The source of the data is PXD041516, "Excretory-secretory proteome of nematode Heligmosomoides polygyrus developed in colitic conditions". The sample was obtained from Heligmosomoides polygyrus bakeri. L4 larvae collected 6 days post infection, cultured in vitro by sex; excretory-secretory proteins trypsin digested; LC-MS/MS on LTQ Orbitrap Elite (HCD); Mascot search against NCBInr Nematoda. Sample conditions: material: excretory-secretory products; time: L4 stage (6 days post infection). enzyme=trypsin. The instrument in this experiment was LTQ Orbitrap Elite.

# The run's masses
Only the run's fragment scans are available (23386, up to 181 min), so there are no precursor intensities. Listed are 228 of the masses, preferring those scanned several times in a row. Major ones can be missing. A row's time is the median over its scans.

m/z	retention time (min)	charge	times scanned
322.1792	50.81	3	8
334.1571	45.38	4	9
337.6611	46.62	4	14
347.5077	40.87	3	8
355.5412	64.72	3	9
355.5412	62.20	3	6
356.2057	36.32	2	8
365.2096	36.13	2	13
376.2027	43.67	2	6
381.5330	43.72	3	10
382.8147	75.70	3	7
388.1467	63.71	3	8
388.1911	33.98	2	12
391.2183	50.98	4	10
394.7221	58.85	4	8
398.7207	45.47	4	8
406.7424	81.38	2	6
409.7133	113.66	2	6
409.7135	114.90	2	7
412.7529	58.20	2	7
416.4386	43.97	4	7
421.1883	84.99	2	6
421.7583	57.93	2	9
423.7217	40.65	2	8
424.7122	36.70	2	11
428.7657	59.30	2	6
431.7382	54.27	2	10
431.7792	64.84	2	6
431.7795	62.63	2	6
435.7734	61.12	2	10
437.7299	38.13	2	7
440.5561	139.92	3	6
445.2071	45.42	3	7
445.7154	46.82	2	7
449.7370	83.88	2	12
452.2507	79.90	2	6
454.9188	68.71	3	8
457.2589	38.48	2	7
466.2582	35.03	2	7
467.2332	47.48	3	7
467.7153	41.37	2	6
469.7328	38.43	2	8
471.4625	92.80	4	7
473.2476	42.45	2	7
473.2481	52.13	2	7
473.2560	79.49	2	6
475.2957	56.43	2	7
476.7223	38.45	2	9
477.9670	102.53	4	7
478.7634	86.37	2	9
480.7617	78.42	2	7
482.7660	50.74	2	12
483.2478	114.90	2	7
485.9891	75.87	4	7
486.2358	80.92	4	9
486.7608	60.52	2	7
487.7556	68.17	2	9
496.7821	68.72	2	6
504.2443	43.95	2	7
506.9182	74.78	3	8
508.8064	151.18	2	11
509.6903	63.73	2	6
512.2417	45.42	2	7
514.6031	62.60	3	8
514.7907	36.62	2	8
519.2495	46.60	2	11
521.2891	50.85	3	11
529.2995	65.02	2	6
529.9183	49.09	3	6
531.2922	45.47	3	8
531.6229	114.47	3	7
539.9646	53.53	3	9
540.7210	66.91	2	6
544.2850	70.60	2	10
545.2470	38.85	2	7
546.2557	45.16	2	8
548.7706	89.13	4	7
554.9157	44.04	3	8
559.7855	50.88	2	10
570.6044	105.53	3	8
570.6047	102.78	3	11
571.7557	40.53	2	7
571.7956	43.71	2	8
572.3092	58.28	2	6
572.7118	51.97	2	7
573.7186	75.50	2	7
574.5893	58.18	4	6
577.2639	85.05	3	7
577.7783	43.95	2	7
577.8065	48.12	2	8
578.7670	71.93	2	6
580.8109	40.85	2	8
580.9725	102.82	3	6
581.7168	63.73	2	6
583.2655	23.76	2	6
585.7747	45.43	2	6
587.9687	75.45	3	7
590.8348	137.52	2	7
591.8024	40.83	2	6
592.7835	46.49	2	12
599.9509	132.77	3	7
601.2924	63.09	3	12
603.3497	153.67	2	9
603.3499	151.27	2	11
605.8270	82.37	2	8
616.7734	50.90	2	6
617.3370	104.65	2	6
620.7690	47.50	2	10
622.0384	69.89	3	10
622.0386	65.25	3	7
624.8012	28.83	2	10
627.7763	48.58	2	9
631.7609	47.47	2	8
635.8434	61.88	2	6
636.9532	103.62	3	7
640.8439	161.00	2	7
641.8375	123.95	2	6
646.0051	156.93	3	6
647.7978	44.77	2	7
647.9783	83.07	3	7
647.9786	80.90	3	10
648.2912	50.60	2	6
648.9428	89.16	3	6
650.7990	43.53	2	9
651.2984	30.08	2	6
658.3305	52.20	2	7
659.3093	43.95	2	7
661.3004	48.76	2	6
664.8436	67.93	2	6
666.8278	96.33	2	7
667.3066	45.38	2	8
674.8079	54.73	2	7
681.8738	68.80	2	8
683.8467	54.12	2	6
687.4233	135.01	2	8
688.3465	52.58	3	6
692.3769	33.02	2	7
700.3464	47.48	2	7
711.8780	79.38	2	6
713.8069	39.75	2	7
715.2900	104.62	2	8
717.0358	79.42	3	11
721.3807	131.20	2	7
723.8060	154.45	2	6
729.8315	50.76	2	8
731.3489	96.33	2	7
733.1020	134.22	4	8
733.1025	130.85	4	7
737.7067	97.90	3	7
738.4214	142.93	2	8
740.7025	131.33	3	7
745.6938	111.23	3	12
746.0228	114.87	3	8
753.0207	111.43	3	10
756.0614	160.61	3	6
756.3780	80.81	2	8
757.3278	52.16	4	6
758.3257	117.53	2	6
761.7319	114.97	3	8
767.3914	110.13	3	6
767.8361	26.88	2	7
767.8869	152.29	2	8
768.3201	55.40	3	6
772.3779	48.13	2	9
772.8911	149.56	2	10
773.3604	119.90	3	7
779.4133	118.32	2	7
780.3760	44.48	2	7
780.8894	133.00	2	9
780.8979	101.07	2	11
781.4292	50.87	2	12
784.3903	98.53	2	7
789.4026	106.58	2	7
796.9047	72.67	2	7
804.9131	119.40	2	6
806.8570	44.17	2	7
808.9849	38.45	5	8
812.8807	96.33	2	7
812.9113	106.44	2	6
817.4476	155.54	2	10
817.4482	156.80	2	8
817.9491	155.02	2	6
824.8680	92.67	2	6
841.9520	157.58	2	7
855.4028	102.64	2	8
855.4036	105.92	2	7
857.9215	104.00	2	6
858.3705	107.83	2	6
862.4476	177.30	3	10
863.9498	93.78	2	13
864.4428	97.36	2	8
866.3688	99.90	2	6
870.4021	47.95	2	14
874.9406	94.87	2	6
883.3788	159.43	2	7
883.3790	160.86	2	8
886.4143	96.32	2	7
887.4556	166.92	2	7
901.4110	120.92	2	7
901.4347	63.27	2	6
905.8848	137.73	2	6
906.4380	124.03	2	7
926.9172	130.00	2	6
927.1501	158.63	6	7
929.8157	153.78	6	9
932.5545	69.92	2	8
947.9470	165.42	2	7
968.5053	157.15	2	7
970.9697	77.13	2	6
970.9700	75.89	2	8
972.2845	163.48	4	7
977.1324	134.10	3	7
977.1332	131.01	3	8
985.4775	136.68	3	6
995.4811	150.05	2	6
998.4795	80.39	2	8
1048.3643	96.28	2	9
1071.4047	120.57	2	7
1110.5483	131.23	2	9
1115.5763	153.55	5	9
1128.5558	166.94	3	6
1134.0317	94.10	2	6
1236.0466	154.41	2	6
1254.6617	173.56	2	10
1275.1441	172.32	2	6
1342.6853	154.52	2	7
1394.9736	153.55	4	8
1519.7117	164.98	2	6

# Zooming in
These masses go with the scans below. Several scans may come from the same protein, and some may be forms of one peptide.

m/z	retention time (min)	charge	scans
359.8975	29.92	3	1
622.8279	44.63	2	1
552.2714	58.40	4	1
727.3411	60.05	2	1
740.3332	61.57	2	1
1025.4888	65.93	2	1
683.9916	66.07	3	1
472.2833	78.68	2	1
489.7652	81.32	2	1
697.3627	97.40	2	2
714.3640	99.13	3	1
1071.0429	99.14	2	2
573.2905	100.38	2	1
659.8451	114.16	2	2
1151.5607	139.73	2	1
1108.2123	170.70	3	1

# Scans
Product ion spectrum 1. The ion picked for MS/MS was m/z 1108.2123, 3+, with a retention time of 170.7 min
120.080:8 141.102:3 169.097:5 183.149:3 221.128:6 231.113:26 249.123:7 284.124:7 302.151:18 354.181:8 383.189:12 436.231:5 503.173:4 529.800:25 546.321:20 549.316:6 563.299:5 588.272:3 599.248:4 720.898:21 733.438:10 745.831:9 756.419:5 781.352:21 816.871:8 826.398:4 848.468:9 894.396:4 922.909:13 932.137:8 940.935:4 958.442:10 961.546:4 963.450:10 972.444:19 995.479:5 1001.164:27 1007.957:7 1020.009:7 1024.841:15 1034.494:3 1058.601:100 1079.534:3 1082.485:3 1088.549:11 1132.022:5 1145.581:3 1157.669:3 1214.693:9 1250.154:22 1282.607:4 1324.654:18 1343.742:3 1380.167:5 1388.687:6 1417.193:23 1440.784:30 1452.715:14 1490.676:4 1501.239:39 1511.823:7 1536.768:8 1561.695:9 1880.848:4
Labelled peaks:
- imm F, 120.080
- int AP-CO, 141.102
- int AP, 169.097
- a2+, 221.128
- b2-H2O+, 231.113
- b2+, 249.123
- int PEG, 284.124
- b3-H2O+, 302.151
- int PAGQ, 354.181
- y4+, 436.231
- int PAGQC[Methylthio], 503.173
- y10++, 529.800
- y5+, 549.316
- int PDWEA, 599.248
- y14++, 720.898
- y7+, 733.438
- y15++, 756.419
- y8+, 848.468
- b17++, 940.935
- y9+, 961.546
- y28+++, 1001.164
- y19++, 1020.009
- y29+++, 1024.841
- y10+, 1058.601
- y20-H2O++, 1079.534
- b20++, 1082.485
- y20++, 1088.549
- b21++, 1132.022
- y11+, 1157.669
- y12+, 1214.693
- y23++, 1250.154
- b12+, 1282.607
- y24++, 1324.654
- y13+, 1343.742
- y25-NH3++, 1380.167
- y25++, 1388.687
- y26++, 1417.193
- y14+, 1440.784
- y27++, 1452.715
- y28++, 1501.239
- y15+, 1511.823
- y29++, 1536.768
- b17+, 1880.848
Top hit: FTAPAGQC[Methylthio]PIIHPDWEAPEGVPIDAIIFGGR selected as M+2
How sure: 0.99
Other candidates: -
From: Phosphoenolpyruvate carboxykinase [GTP] (HPBE_LOCUS11043, A0A3P7ZT38)

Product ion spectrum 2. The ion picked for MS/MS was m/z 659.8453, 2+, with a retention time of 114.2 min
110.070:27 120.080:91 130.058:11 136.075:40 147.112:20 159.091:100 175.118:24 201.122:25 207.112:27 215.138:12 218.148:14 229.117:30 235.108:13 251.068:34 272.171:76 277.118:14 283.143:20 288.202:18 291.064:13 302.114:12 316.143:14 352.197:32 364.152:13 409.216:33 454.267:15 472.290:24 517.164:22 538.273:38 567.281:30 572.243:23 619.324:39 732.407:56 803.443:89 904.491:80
Labelled peaks:
- imm W, 159.091
- y1+, 175.118
- a2+, 201.122
- b2+, 229.117
- y2+, 272.171
- int DW, 302.114
- y4+, 472.290
- y5+, 619.324
- y6+, 732.407
- y7+, 803.443
- y8+, 904.491
Top hit: IDWTALM[Oxidation]SIPR
How sure: 0.99
Other candidates: -
From: Phosphoenolpyruvate carboxykinase [GTP] (HPBE_LOCUS11043, A0A3P7ZT38)

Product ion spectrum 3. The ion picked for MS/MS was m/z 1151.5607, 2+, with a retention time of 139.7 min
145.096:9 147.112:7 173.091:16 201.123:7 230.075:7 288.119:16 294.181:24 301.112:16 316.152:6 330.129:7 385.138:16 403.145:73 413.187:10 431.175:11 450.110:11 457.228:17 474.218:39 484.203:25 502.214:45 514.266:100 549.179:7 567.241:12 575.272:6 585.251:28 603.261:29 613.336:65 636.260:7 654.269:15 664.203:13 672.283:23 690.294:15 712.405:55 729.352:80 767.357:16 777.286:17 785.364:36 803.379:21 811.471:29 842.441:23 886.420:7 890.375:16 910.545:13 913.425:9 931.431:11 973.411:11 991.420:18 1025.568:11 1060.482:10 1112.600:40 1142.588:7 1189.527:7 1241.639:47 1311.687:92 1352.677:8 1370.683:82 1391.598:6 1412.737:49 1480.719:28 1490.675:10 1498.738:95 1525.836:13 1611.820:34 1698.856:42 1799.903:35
Labelled peaks:
- y1+, 147.112
- b2+, 230.075
- b3+, 301.112
- b4+, 450.110
- b5+, 549.179
- b6+, 664.203
- y6+, 729.352
- b7+, 777.286
- y7+, 842.441
- b8+, 890.375
- b9-H2O+, 973.411
- b9+, 991.420
- y12+, 1311.687
- y13+, 1412.737
- y14+, 1525.836
Top hit: DNAC[Methylthio]VDLLTPATTVLPQQDNK
How sure: 0.99
Other candidates: -
From: EB domain-containing protein (HPBE_LOCUS11699, A0A183FU64)

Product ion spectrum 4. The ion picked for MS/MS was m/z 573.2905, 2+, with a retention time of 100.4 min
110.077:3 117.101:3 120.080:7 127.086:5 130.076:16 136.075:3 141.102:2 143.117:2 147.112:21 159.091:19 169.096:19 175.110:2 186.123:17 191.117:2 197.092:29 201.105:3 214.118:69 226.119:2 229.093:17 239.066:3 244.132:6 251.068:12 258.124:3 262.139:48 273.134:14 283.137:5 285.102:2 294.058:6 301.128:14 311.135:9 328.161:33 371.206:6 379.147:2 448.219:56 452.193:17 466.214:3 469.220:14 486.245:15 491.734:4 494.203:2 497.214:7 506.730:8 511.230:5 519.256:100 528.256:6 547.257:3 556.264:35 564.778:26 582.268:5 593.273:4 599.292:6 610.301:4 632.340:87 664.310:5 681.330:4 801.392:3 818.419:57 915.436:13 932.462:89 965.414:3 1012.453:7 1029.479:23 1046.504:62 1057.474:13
Labelled peaks:
- y1+, 147.112
- imm W, 159.091
- a2+, 186.123
- b2-NH3+, 197.092
- b2+, 214.118
- int NN, 229.093
- y2-H2O+, 244.132
- int AW, 258.124
- y2+, 262.139
- int NW-CO, 273.134
- int NW, 301.128
- b3-NH3+, 311.135
- b3+, 328.161
- int WLA, 371.206
- y3+, 448.219
- b4-NH3+, 497.214
- y4+, 519.256
- int NNWL, 528.256
- precursor-NH3++, 564.778
- b5-NH3+, 610.301
- y5+, 632.340
- b6-NH3+, 681.330
- y6-NH3+, 801.392
- y6+, 818.419
- y7-NH3+, 915.436
- y7+, 932.462
- y8-NH3+, 1029.479
- y8+, 1046.504
Top hit: VNNWLAWDK
How sure: 0.99
Other candidates: -
From: PGM_PMM_I domain-containing protein (HPBE_LOCUS8472, A0A183FM79)

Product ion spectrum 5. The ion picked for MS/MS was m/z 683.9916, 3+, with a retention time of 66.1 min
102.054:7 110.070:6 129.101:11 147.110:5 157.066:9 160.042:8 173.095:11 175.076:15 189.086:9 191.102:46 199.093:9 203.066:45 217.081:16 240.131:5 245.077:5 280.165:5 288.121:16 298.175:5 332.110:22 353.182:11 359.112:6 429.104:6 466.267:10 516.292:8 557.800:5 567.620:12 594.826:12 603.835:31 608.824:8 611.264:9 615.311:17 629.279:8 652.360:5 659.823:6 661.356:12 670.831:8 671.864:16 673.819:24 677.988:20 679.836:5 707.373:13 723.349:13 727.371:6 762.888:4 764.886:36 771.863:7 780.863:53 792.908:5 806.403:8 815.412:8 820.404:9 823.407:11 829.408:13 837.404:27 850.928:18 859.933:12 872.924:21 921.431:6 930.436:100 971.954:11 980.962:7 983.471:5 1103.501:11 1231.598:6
Labelled peaks:
- imm E, 102.054
- imm H, 110.070
- y2-H2O+, 173.095
- int DT-CO, 189.086
- y2+, 191.102
- b2+, 203.066
- int DT, 217.081
- int DE, 245.077
- int PTV-H2O, 280.165
- y3-H2O+, 288.121
- int PTV, 298.175
- b3+, 332.110
- b6-H2O+, 611.264
- b6+, 629.279
- b12++, 673.819
- precursor-H2O+++, 677.988
- b13++, 723.349
- b14-H2O++, 771.863
- b14++, 780.863
- b15++, 837.404
- y16-H2O++, 850.928
- y16++, 859.933
- b16++, 872.924
- b17-H2O++, 921.431
- b17++, 930.436
- b18-H2O++, 971.954
- b18++, 980.962
- b9+, 983.471
Top hit: SDEPTVKPEPEHVDIADTA
How sure: 0.99
Other candidates: -
From: RIIa domain-containing protein (HPBE_LOCUS1863, A0A183F6S0)

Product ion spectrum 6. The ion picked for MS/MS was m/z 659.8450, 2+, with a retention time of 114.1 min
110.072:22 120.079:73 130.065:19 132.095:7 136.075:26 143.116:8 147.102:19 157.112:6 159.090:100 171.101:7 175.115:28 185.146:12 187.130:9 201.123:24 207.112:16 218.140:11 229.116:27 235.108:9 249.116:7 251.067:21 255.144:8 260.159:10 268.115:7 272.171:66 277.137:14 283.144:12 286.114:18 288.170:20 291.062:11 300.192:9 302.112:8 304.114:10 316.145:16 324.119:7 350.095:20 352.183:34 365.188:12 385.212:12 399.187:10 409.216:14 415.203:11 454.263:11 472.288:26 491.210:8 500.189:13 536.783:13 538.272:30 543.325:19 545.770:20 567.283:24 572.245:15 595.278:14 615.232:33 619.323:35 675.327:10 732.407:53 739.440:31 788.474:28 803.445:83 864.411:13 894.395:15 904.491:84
The same precursor as scan 2 and at about the same time. Shared peaks include that scan's b2+, y2+, y4+, y5+, y6+, y7+ and y8+.
Labelled peaks:
- imm W, 159.090
- a2+, 201.123
- b2+, 229.116
- y2-NH3+, 255.144
- y2+, 272.171
- y4+, 472.288
- y9-H2O++, 536.783
- y5+, 619.323
- y6+, 732.407
- y7+, 803.445
- y8+, 904.491
Top hit: IDWTALM[Oxidation]SIPR
How sure: 0.99
Other candidates: -
From: Phosphoenolpyruvate carboxykinase [GTP] (HPBE_LOCUS11043, A0A3P7ZT38)

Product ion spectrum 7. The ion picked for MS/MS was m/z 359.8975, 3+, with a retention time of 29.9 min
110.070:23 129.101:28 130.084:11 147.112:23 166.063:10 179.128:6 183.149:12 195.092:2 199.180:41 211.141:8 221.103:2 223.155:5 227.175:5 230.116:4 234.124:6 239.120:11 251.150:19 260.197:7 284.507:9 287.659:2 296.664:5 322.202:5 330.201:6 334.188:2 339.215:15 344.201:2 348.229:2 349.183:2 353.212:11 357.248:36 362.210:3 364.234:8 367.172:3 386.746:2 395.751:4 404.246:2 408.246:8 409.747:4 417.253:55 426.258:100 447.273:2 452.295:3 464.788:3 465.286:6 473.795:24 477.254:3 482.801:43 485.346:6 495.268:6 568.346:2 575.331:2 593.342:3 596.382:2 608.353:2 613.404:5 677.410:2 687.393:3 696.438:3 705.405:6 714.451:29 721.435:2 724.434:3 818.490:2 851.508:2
Labelled peaks:
- imm H, 110.070
- y1-H2O+, 129.101
- y1-NH3+, 130.084
- y1+, 147.112
- y3++, 179.128
- a2+, 199.180
- int IH-CO, 223.155
- b2+, 227.175
- int IH, 251.150
- y2+, 260.197
- y7+++, 284.507
- y8+++, 322.202
- y3+, 357.248
- b3+, 364.234
- int HTQ, 367.172
- b7++, 409.747
- y7-H2O++, 417.253
- y7++, 426.258
- b4-H2O+, 447.273
- b4+, 465.286
- y8-H2O++, 473.795
- y8++, 482.801
- y4+, 485.346
- int HTQK, 495.268
- b5-H2O+, 575.331
- b5+, 593.342
- y5-NH3+, 596.382
- y5+, 613.404
- y6-H2O+, 696.438
- y6+, 714.451
- b6+, 721.435
- b7+, 818.490
- y7+, 851.508
Top hit: LIHTQKPIK
How sure: 0.99
Other candidates: -
From: FABP domain-containing protein (HPBE_LOCUS22196, A0A3P8BXV7)

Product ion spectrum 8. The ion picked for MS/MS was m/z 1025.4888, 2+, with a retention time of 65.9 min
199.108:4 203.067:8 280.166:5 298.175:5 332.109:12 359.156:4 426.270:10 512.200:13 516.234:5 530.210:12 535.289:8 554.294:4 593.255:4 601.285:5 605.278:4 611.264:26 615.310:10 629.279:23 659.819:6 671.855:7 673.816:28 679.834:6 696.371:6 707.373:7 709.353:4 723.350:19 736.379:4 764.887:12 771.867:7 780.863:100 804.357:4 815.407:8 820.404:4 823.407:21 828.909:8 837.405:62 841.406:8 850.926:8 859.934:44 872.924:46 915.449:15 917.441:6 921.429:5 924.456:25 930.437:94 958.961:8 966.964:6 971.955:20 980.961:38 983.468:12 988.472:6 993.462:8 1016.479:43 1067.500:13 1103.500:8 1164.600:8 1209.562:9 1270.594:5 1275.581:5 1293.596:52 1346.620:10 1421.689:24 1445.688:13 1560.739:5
The same neutral mass as scan 5, in a different charge state and at about the same time. Recurring here: scan 5's b12++, b13++, b14++, b15++, b16++, b17++, b18++ and y16++.
Labelled peaks:
- int PT, 199.108
- b2+, 203.067
- int PTV-H2O, 280.166
- int PTV, 298.175
- b3+, 332.109
- y4-H2O+, 359.156
- int PTVK, 426.270
- b5-H2O+, 512.200
- b5+, 530.210
- a6+, 601.285
- y6+, 605.278
- b6-H2O+, 611.264
- b6+, 629.279
- b12++, 673.816
- b13++, 723.350
- b14++, 780.863
- b15++, 837.405
- y8+, 841.406
- y16-H2O++, 850.926
- y16++, 859.934
- b16++, 872.924
- y17-H2O++, 915.449
- b17-H2O++, 921.429
- y17++, 924.456
- b17++, 930.437
- b18-H2O++, 971.955
- b18++, 980.961
- b9+, 983.468
- precursor-H2O++, 1016.479
- y10+, 1067.500
- b11+, 1209.562
- y12-H2O+, 1275.581
- y12+, 1293.596
- b12+, 1346.620
- y13+, 1421.689
- b13+, 1445.688
Top hit: SDEPTVKPEPEHVDIADTA
How sure: 0.99
Other candidates: -
From: RIIa domain-containing protein (HPBE_LOCUS1863, A0A183F6S0)

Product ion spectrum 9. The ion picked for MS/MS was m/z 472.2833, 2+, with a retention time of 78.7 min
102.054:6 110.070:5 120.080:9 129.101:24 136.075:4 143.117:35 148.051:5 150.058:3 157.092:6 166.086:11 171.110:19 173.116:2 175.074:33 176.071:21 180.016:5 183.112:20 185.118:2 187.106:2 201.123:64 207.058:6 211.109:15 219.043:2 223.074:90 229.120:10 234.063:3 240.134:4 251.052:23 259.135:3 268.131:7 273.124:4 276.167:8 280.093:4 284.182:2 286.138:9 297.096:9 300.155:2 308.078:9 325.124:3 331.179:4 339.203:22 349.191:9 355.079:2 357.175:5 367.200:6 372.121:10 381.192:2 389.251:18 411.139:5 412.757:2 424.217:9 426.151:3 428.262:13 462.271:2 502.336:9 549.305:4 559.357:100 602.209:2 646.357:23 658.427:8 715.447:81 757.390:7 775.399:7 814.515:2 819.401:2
Labelled peaks:
- a1+, 102.054
- a2+, 201.123
- b2-H2O+, 211.109
- b2+, 229.120
- b3-H2O+, 268.131
- y2+, 276.167
- b3+, 286.138
- b4-H2O+, 367.200
- y3+, 389.251
- b5-H2O+, 424.217
- y4+, 502.336
- y5+, 559.357
- y6+, 658.427
- y7+, 715.447
- y8+, 814.515
Top hit: EVGVGLLTR
How sure: 0.99
Other candidates: -
From: FABP domain-containing protein (HPBE_LOCUS22196, A0A3P8BXV7)

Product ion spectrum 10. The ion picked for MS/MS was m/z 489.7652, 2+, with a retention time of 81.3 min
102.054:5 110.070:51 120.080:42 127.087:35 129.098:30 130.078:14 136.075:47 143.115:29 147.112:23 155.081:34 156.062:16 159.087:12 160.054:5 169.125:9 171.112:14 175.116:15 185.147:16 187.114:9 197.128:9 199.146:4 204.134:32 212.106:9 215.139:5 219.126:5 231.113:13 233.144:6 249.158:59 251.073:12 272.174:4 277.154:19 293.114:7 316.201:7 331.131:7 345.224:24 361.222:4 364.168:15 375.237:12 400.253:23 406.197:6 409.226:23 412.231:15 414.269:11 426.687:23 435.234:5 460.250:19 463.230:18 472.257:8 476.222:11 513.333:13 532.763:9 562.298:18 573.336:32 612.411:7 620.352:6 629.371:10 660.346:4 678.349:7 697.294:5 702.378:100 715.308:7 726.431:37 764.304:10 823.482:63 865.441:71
Labelled peaks:
- imm E, 102.054
- imm Y, 136.075
- y1+, 175.116
- a2+, 249.158
- b2+, 277.154
- y3+, 345.224
- b3+, 406.197
- y4+, 460.250
- y5+, 573.336
- y6+, 702.378
- y7+, 865.441
Top hit: IYELDGLR
How sure: 0.99
Other candidates: -
From: ubiquitinyl hydrolase 1 (A0A183GXN6)

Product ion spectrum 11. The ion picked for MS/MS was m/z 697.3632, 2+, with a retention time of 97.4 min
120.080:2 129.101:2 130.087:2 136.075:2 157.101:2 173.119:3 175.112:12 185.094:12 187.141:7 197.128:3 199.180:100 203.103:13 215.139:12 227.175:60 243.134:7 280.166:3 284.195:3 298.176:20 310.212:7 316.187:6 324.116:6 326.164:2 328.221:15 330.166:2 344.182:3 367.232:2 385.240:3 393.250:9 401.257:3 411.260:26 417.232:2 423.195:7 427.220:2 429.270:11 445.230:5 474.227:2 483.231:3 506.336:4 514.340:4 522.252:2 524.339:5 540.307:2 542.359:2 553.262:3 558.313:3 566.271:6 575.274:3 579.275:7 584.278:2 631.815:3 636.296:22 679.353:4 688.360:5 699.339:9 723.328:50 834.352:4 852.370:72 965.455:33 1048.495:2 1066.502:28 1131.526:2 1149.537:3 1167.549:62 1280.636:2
Labelled peaks:
- int TT-H2O, 185.094
- int IT-H2O, 197.128
- a2+, 199.180
- int TT, 203.103
- int IT, 215.139
- b2+, 227.175
- int LE, 243.134
- int ITT-H2O, 298.176
- b3-H2O+, 310.212
- int ITT, 316.187
- y2+, 324.116
- b3+, 328.221
- int LES, 330.166
- int TLE, 344.182
- b4-H2O+, 411.260
- b4+, 429.270
- int TTLE, 445.230
- y9-H2O++, 474.227
- y9++, 483.231
- y4+, 522.252
- b5-H2O+, 524.339
- b5+, 542.359
- y11-H2O++, 575.274
- y5+, 579.275
- y11++, 584.278
- y12-H2O++, 631.815
- y6+, 636.296
- precursor-H2O++, 688.360
- y7+, 723.328
- y8+, 852.370
- y9+, 965.455
- y10-H2O+, 1048.495
- y10+, 1066.502
- y11-H2O+, 1149.537
- y11+, 1167.549
- y12+, 1280.636
Top hit: LITTLESGGVVC[Methylthio]R
How sure: 0.99
Other candidates: -
From: FABP domain-containing protein (HPBE_LOCUS22196, A0A3P8BXV7)

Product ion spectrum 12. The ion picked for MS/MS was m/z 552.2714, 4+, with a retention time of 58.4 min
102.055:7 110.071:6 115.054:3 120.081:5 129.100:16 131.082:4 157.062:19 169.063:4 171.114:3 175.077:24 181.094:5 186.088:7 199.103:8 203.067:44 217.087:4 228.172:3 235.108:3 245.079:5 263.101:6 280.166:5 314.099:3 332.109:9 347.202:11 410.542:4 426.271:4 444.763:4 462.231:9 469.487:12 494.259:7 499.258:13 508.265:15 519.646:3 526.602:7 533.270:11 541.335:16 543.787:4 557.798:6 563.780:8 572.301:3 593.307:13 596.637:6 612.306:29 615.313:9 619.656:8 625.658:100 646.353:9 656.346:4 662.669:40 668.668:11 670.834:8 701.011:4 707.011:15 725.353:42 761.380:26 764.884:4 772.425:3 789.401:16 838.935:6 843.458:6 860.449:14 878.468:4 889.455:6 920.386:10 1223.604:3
Against scan 8, the neutral mass is about 156.09 Da heavier. Shared peaks include scan 8's b2+ and b3+. Moved by the same mass: scan 8's y6+ to 761.380 (y7+ here), y10+ to 1223.604 (y11+ here).
Labelled peaks:
- imm E, 102.055
- imm H, 110.071
- b2+, 203.067
- int VK, 228.172
- int DE, 245.079
- b3-H2O+, 314.099
- b3+, 332.109
- y3+, 347.202
- int PTVK, 426.271
- y4+, 462.231
- y9++, 499.258
- y14+++, 526.602
- y5+, 533.270
- y10++, 563.780
- y16+++, 593.307
- y11++, 612.306
- y17+++, 625.658
- y6+, 646.353
- y18+++, 668.668
- y19+++, 707.011
- y13++, 725.353
- y7+, 761.380
- y14++, 789.401
- y15++, 838.935
- y8+, 860.449
- y16++, 889.455
- y11+, 1223.604
Top hit: SDEPTVKPEPEHVDIADTAR
How sure: 0.99
Other candidates: -
From: RIIa domain-containing protein (HPBE_LOCUS1863, A0A183F6S0)

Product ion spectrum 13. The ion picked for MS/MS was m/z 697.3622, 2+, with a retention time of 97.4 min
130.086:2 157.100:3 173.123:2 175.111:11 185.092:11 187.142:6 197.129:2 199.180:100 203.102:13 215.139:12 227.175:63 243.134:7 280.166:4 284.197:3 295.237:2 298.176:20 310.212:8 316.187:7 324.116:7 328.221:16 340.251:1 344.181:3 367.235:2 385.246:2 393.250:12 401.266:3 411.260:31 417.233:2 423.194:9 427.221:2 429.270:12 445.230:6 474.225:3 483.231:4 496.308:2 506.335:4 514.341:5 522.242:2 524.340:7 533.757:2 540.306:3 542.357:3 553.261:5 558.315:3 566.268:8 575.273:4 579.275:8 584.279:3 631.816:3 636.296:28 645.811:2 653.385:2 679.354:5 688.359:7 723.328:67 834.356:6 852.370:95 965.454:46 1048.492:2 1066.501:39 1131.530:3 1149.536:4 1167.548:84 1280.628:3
The same precursor as scan 11 and at about the same time. Recurring here: scan 11's y7+, y8+, y9+, y9++, y10+, y11+, y11++ and y12+.
Labelled peaks:
- int TT-H2O, 185.092
- int IT-CO, 187.142
- int IT-H2O, 197.129
- a2+, 199.180
- int TT, 203.102
- int IT, 215.139
- b2+, 227.175
- int LE, 243.134
- int ITT-H2O, 298.176
- b3-H2O+, 310.212
- int ITT, 316.187
- y2+, 324.116
- b3+, 328.221
- int TLE, 344.181
- b4-H2O+, 411.260
- b4+, 429.270
- int TTLE, 445.230
- y9-H2O++, 474.225
- y9++, 483.231
- b5-H2O+, 524.340
- y10++, 533.757
- b5+, 542.357
- y11-H2O++, 575.273
- y5+, 579.275
- y11++, 584.279
- y12-H2O++, 631.816
- y6+, 636.296
- b6-H2O+, 653.385
- precursor-H2O++, 688.359
- y7+, 723.328
- y8-H2O+, 834.356
- y8+, 852.370
- y9+, 965.454
- y10-H2O+, 1048.492
- y10+, 1066.501
- y11-H2O+, 1149.536
- y11+, 1167.548
- y12+, 1280.628
Top hit: LITTLESGGVVC[Methylthio]R
How sure: 0.99
Other candidates: -
From: FABP domain-containing protein (HPBE_LOCUS22196, A0A3P8BXV7)

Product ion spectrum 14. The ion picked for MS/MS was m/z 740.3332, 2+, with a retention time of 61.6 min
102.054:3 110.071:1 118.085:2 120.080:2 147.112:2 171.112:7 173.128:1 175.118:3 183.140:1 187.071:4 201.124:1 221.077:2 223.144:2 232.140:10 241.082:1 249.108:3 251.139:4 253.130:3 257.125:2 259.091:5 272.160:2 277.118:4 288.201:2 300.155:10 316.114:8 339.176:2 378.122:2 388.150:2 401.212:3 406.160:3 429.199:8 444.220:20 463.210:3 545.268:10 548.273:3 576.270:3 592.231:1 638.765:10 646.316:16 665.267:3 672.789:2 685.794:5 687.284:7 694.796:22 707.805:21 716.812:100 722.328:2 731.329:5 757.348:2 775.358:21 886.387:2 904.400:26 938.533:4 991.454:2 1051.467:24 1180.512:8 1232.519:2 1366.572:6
Labelled peaks:
- imm E, 102.054
- imm F, 120.080
- b2+, 171.112
- y1+, 175.118
- int GE, 187.071
- y2+, 232.140
- int EE-H2O, 241.082
- int EE, 259.091
- a3+, 272.160
- int EF, 277.118
- b3+, 300.155
- int GEE, 316.114
- int EEF-H2O, 388.150
- int EEF, 406.160
- b4+, 429.199
- y4+, 444.220
- y5+, 545.268
- a5+, 548.273
- b5+, 576.270
- y6+, 646.316
- precursor-H2O++, 731.329
- y7-H2O+, 757.348
- y7+, 775.358
- y8-H2O+, 886.387
- y8+, 904.400
- y9+, 1051.467
- y10+, 1180.512
- y12+, 1366.572
Top hit: LGEEFEETTPDGR
How sure: 0.99
Other candidates: -
From: FABP domain-containing protein (HPBE_LOCUS22196, A0A3P8BXV7)

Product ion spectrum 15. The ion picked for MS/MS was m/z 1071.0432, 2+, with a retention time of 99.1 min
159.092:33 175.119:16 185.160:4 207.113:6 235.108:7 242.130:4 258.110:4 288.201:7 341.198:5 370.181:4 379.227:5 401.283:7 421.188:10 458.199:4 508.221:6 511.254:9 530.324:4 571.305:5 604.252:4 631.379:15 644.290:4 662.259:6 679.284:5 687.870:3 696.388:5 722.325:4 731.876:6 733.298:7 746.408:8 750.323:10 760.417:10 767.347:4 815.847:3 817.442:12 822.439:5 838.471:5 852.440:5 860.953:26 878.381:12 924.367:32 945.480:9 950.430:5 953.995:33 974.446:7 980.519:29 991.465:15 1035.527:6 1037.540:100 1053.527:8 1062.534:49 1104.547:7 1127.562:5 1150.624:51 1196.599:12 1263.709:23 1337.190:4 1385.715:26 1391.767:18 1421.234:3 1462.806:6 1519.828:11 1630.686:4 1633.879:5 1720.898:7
Labelled peaks:
- imm W, 159.092
- y1+, 175.119
- a2+, 207.113
- b2+, 235.108
- y2+, 288.201
- b3+, 421.188
- b4+, 508.221
- b5-H2O+, 604.252
- y5+, 631.379
- b6-NH3+, 662.259
- b6+, 679.284
- y12-NH3++, 687.870
- y12++, 696.388
- a7+, 722.325
- b7-NH3+, 733.298
- y6+, 746.408
- b7+, 750.323
- y14++, 760.417
- y15++, 817.442
- y16-NH3++, 852.440
- y16++, 860.953
- b8+, 878.381
- y17-NH3++, 945.480
- y17++, 953.995
- b9-NH3+, 974.446
- y8+, 980.519
- b9+, 991.465
- y18++, 1035.527
- y9+, 1037.540
- precursor-NH3++, 1062.534
- b10+, 1104.547
- y10+, 1150.624
- y11+, 1263.709
- y12+, 1391.767
- y13+, 1462.806
- y14+, 1519.828
- y15+, 1633.879
- y16+, 1720.898
Top hit: AYWSNGAQIIGPHDTEIIR
How sure: 0.99
Other candidates: -
From: PGM_PMM_I domain-containing protein (HPBE_LOCUS8472, A0A183FM79)

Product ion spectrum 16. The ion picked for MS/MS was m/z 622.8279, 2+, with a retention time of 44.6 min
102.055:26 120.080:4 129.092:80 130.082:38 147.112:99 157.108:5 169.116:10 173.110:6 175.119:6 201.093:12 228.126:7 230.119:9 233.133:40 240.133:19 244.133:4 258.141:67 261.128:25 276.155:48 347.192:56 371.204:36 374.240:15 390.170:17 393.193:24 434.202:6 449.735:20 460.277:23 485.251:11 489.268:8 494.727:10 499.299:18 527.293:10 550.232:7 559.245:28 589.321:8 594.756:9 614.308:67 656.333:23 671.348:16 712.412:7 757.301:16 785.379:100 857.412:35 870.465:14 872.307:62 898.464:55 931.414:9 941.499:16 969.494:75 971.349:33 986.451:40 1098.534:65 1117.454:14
Labelled peaks:
- imm E, 102.055
- y1+, 147.112
- y2+, 276.155
- y3+, 347.192
- b3+, 371.204
- b7++, 393.193
- b8++, 449.735
- y4+, 460.277
- b9++, 485.251
- a5+, 499.299
- b5+, 527.293
- y5+, 589.321
- precursor-NH3++, 614.308
- b6+, 656.333
- b7+, 785.379
- a8+, 870.465
- b8+, 898.464
- a9+, 941.499
- b9+, 969.494
- b10+, 1098.534
Top hit: RVDGVEEIAEK
How sure: 0.99
Other candidates: -
From: Phosphoenolpyruvate carboxykinase [GTP] (HPBE_LOCUS11043, A0A3P7ZT38)

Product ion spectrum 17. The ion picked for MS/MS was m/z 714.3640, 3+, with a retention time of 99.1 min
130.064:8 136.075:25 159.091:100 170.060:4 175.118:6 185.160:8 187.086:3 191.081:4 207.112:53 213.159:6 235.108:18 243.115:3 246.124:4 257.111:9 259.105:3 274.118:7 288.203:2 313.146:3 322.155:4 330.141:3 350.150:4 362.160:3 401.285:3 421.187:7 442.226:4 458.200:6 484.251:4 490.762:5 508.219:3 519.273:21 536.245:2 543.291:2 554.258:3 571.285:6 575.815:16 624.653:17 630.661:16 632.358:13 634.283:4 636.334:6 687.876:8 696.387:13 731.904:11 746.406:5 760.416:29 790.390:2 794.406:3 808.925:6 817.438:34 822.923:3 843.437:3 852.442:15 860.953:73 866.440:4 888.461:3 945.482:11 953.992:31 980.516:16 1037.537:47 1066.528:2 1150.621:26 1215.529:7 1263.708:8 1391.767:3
The same neutral mass as scan 15, in a different charge state and at about the same time. Shared peaks include that scan's y10+, y11+, y12+, y12++, y14++, y15++, y16++ and y17++.
Labelled peaks:
- imm Y, 136.075
- imm W, 159.091
- y1+, 175.118
- a2+, 207.112
- b2+, 235.108
- int WS-CO, 246.124
- int SNG, 259.105
- int WS, 274.118
- y2+, 288.203
- int YW-CO, 322.155
- int SNGA, 330.141
- int YW, 350.150
- y3+, 401.285
- b3+, 421.187
- y8++, 490.762
- b4+, 508.219
- y9++, 519.273
- y10++, 575.815
- y11++, 632.358
- y17+++, 636.334
- y12-NH3++, 687.876
- y12++, 696.387
- y13++, 731.904
- y6+, 746.406
- y14++, 760.416
- y15-NH3++, 808.925
- y15++, 817.438
- y16-NH3++, 852.442
- y16++, 860.953
- y7-NH3+, 866.440
- y17-NH3++, 945.482
- y17++, 953.992
- y8+, 980.516
- y9+, 1037.537
- y10+, 1150.621
- y11+, 1263.708
- y12+, 1391.767
Top hit: AYWSNGAQIIGPHDTEIIR
How sure: 0.99
Other candidates: -
From: PGM_PMM_I domain-containing protein (HPBE_LOCUS8472, A0A183FM79)

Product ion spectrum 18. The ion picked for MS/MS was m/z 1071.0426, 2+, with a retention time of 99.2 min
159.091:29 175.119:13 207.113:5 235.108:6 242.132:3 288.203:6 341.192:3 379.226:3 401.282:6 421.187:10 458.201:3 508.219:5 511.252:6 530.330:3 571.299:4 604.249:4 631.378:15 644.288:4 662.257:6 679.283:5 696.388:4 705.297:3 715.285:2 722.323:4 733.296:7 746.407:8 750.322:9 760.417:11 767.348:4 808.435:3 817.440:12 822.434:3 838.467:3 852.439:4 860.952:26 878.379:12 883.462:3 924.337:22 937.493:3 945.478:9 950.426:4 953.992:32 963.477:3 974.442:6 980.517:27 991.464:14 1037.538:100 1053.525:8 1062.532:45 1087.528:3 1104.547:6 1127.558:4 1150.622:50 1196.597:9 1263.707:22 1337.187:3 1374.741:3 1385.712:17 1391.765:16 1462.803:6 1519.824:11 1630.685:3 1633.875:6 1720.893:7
Same neutral mass as scan 17, in a different charge state and at about the same time. Shared peaks include that scan's y10+, y11+, y12+, y12++, y14++, y15++, y16++ and y17++.
Labelled peaks:
- imm W, 159.091
- y1+, 175.119
- a2+, 207.113
- b2+, 235.108
- y2+, 288.203
- b3+, 421.187
- b4+, 508.219
- y4+, 530.330
- b5-H2O+, 604.249
- y5+, 631.378
- b6-NH3+, 662.257
- b6+, 679.283
- y12++, 696.388
- a7+, 722.323
- b7-NH3+, 733.296
- y6+, 746.407
- b7+, 750.322
- y14++, 760.417
- y15-H2O++, 808.435
- y15++, 817.440
- y16-NH3++, 852.439
- y16++, 860.952
- b8+, 878.379
- y7+, 883.462
- y17-NH3++, 945.478
- y17++, 953.992
- b9-NH3+, 974.442
- y8+, 980.517
- b9+, 991.464
- y9+, 1037.538
- precursor-NH3++, 1062.532
- b10-NH3+, 1087.528
- b10+, 1104.547
- y10+, 1150.622
- y11+, 1263.707
- y12-NH3+, 1374.741
- y12+, 1391.765
- y13+, 1462.803
- y14+, 1519.824
- y15+, 1633.875
- y16+, 1720.893
Top hit: AYWSNGAQIIGPHDTEIIR
How sure: 0.99
Other candidates: -
From: PGM_PMM_I domain-containing protein (HPBE_LOCUS8472, A0A183FM79)

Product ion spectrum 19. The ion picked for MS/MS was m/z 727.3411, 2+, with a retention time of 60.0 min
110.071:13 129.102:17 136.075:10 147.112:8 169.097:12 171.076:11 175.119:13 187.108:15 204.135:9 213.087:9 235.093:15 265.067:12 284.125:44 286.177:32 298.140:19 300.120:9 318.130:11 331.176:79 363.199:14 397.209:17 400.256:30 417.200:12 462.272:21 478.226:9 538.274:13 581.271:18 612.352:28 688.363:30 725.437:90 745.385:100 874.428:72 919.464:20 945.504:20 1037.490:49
Labelled peaks:
- imm Y, 136.075
- b2-H2O+, 169.097
- y1+, 175.119
- b2+, 187.108
- int EGP, 284.125
- b3-H2O+, 298.140
- int SET-H2O, 300.120
- int SET, 318.130
- y3+, 363.199
- int EGPL, 397.209
- b4+, 417.200
- y4+, 478.226
- y6+, 688.363
- y7+, 745.385
- y8+, 874.428
- y9+, 1037.490
Top hit: VSETYEGPLDSTR
How sure: 0.99
Other candidates: -
From: RIIa domain-containing protein (HPBE_LOCUS1863, A0A183F6S0)

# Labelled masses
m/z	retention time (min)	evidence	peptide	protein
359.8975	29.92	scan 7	LIHTQKPIK	FABP domain-containing protein (A0A3P8BXV7)
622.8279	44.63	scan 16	RVDGVEEIAEK	Phosphoenolpyruvate carboxykinase [GTP] (A0A3P7ZT38)
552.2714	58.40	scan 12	SDEPTVKPEPEHVDIADTAR	RIIa domain-containing protein (A0A183F6S0)
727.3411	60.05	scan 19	VSETYEGPLDSTR	RIIa domain-containing protein (A0A183F6S0)
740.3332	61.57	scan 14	LGEEFEETTPDGR	FABP domain-containing protein (A0A3P8BXV7)
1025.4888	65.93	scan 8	SDEPTVKPEPEHVDIADTA	RIIa domain-containing protein (A0A183F6S0)
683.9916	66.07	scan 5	SDEPTVKPEPEHVDIADTA	RIIa domain-containing protein (A0A183F6S0)
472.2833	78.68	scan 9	EVGVGLLTR	FABP domain-containing protein (A0A3P8BXV7)
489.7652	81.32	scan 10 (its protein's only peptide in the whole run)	IYELDGLR	ubiquitinyl hydrolase 1 (A0A183GXN6) (rests on one peptide)
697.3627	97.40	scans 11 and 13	LITTLESGGVVC[Methylthio]R	FABP domain-containing protein (A0A3P8BXV7)
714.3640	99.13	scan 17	AYWSNGAQIIGPHDTEIIR	PGM_PMM_I domain-containing protein (A0A183FM79)
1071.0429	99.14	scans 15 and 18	AYWSNGAQIIGPHDTEIIR	PGM_PMM_I domain-containing protein (A0A183FM79)
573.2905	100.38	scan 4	VNNWLAWDK	PGM_PMM_I domain-containing protein (A0A183FM79)
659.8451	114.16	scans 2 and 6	IDWTALM[Oxidation]SIPR	Phosphoenolpyruvate carboxykinase [GTP] (A0A3P7ZT38)
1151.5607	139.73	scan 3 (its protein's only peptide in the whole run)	DNAC[Methylthio]VDLLTPATTVLPQQDNK	EB domain-containing protein (A0A183FU64) (rests on one peptide)
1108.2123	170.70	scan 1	FTAPAGQC[Methylthio]PIIHPDWEAPEGVPIDAIIFGGR selected as M+2	Phosphoenolpyruvate carboxykinase [GTP] (A0A3P7ZT38)

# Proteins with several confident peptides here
- Scans 1, 2, 6 and 16: 3 peptides of Phosphoenolpyruvate carboxykinase [GTP] (HPBE_LOCUS11043, A0A3P7ZT38). These scans cover residues 291-321, 427-437 and 457-467 of its 519 residues.
- Scans 4, 15, 17 and 18: 2 peptides of PGM_PMM_I domain-containing protein (HPBE_LOCUS8472, A0A183FM79). These scans cover residues 13-21 and 155-173 of its 268 residues.
- Scans 5, 8, 12 and 19: 3 peptides of RIIa domain-containing protein (HPBE_LOCUS1863, A0A183F6S0). These scans cover residues 358-377 and 398-410 of its 415 residues.
- Scans 7, 9, 11, 13 and 14: 4 peptides of FABP domain-containing protein (HPBE_LOCUS22196, A0A3P8BXV7). These scans cover residues 21-29, 65-77, 90-98 and 115-127 of its 133 residues.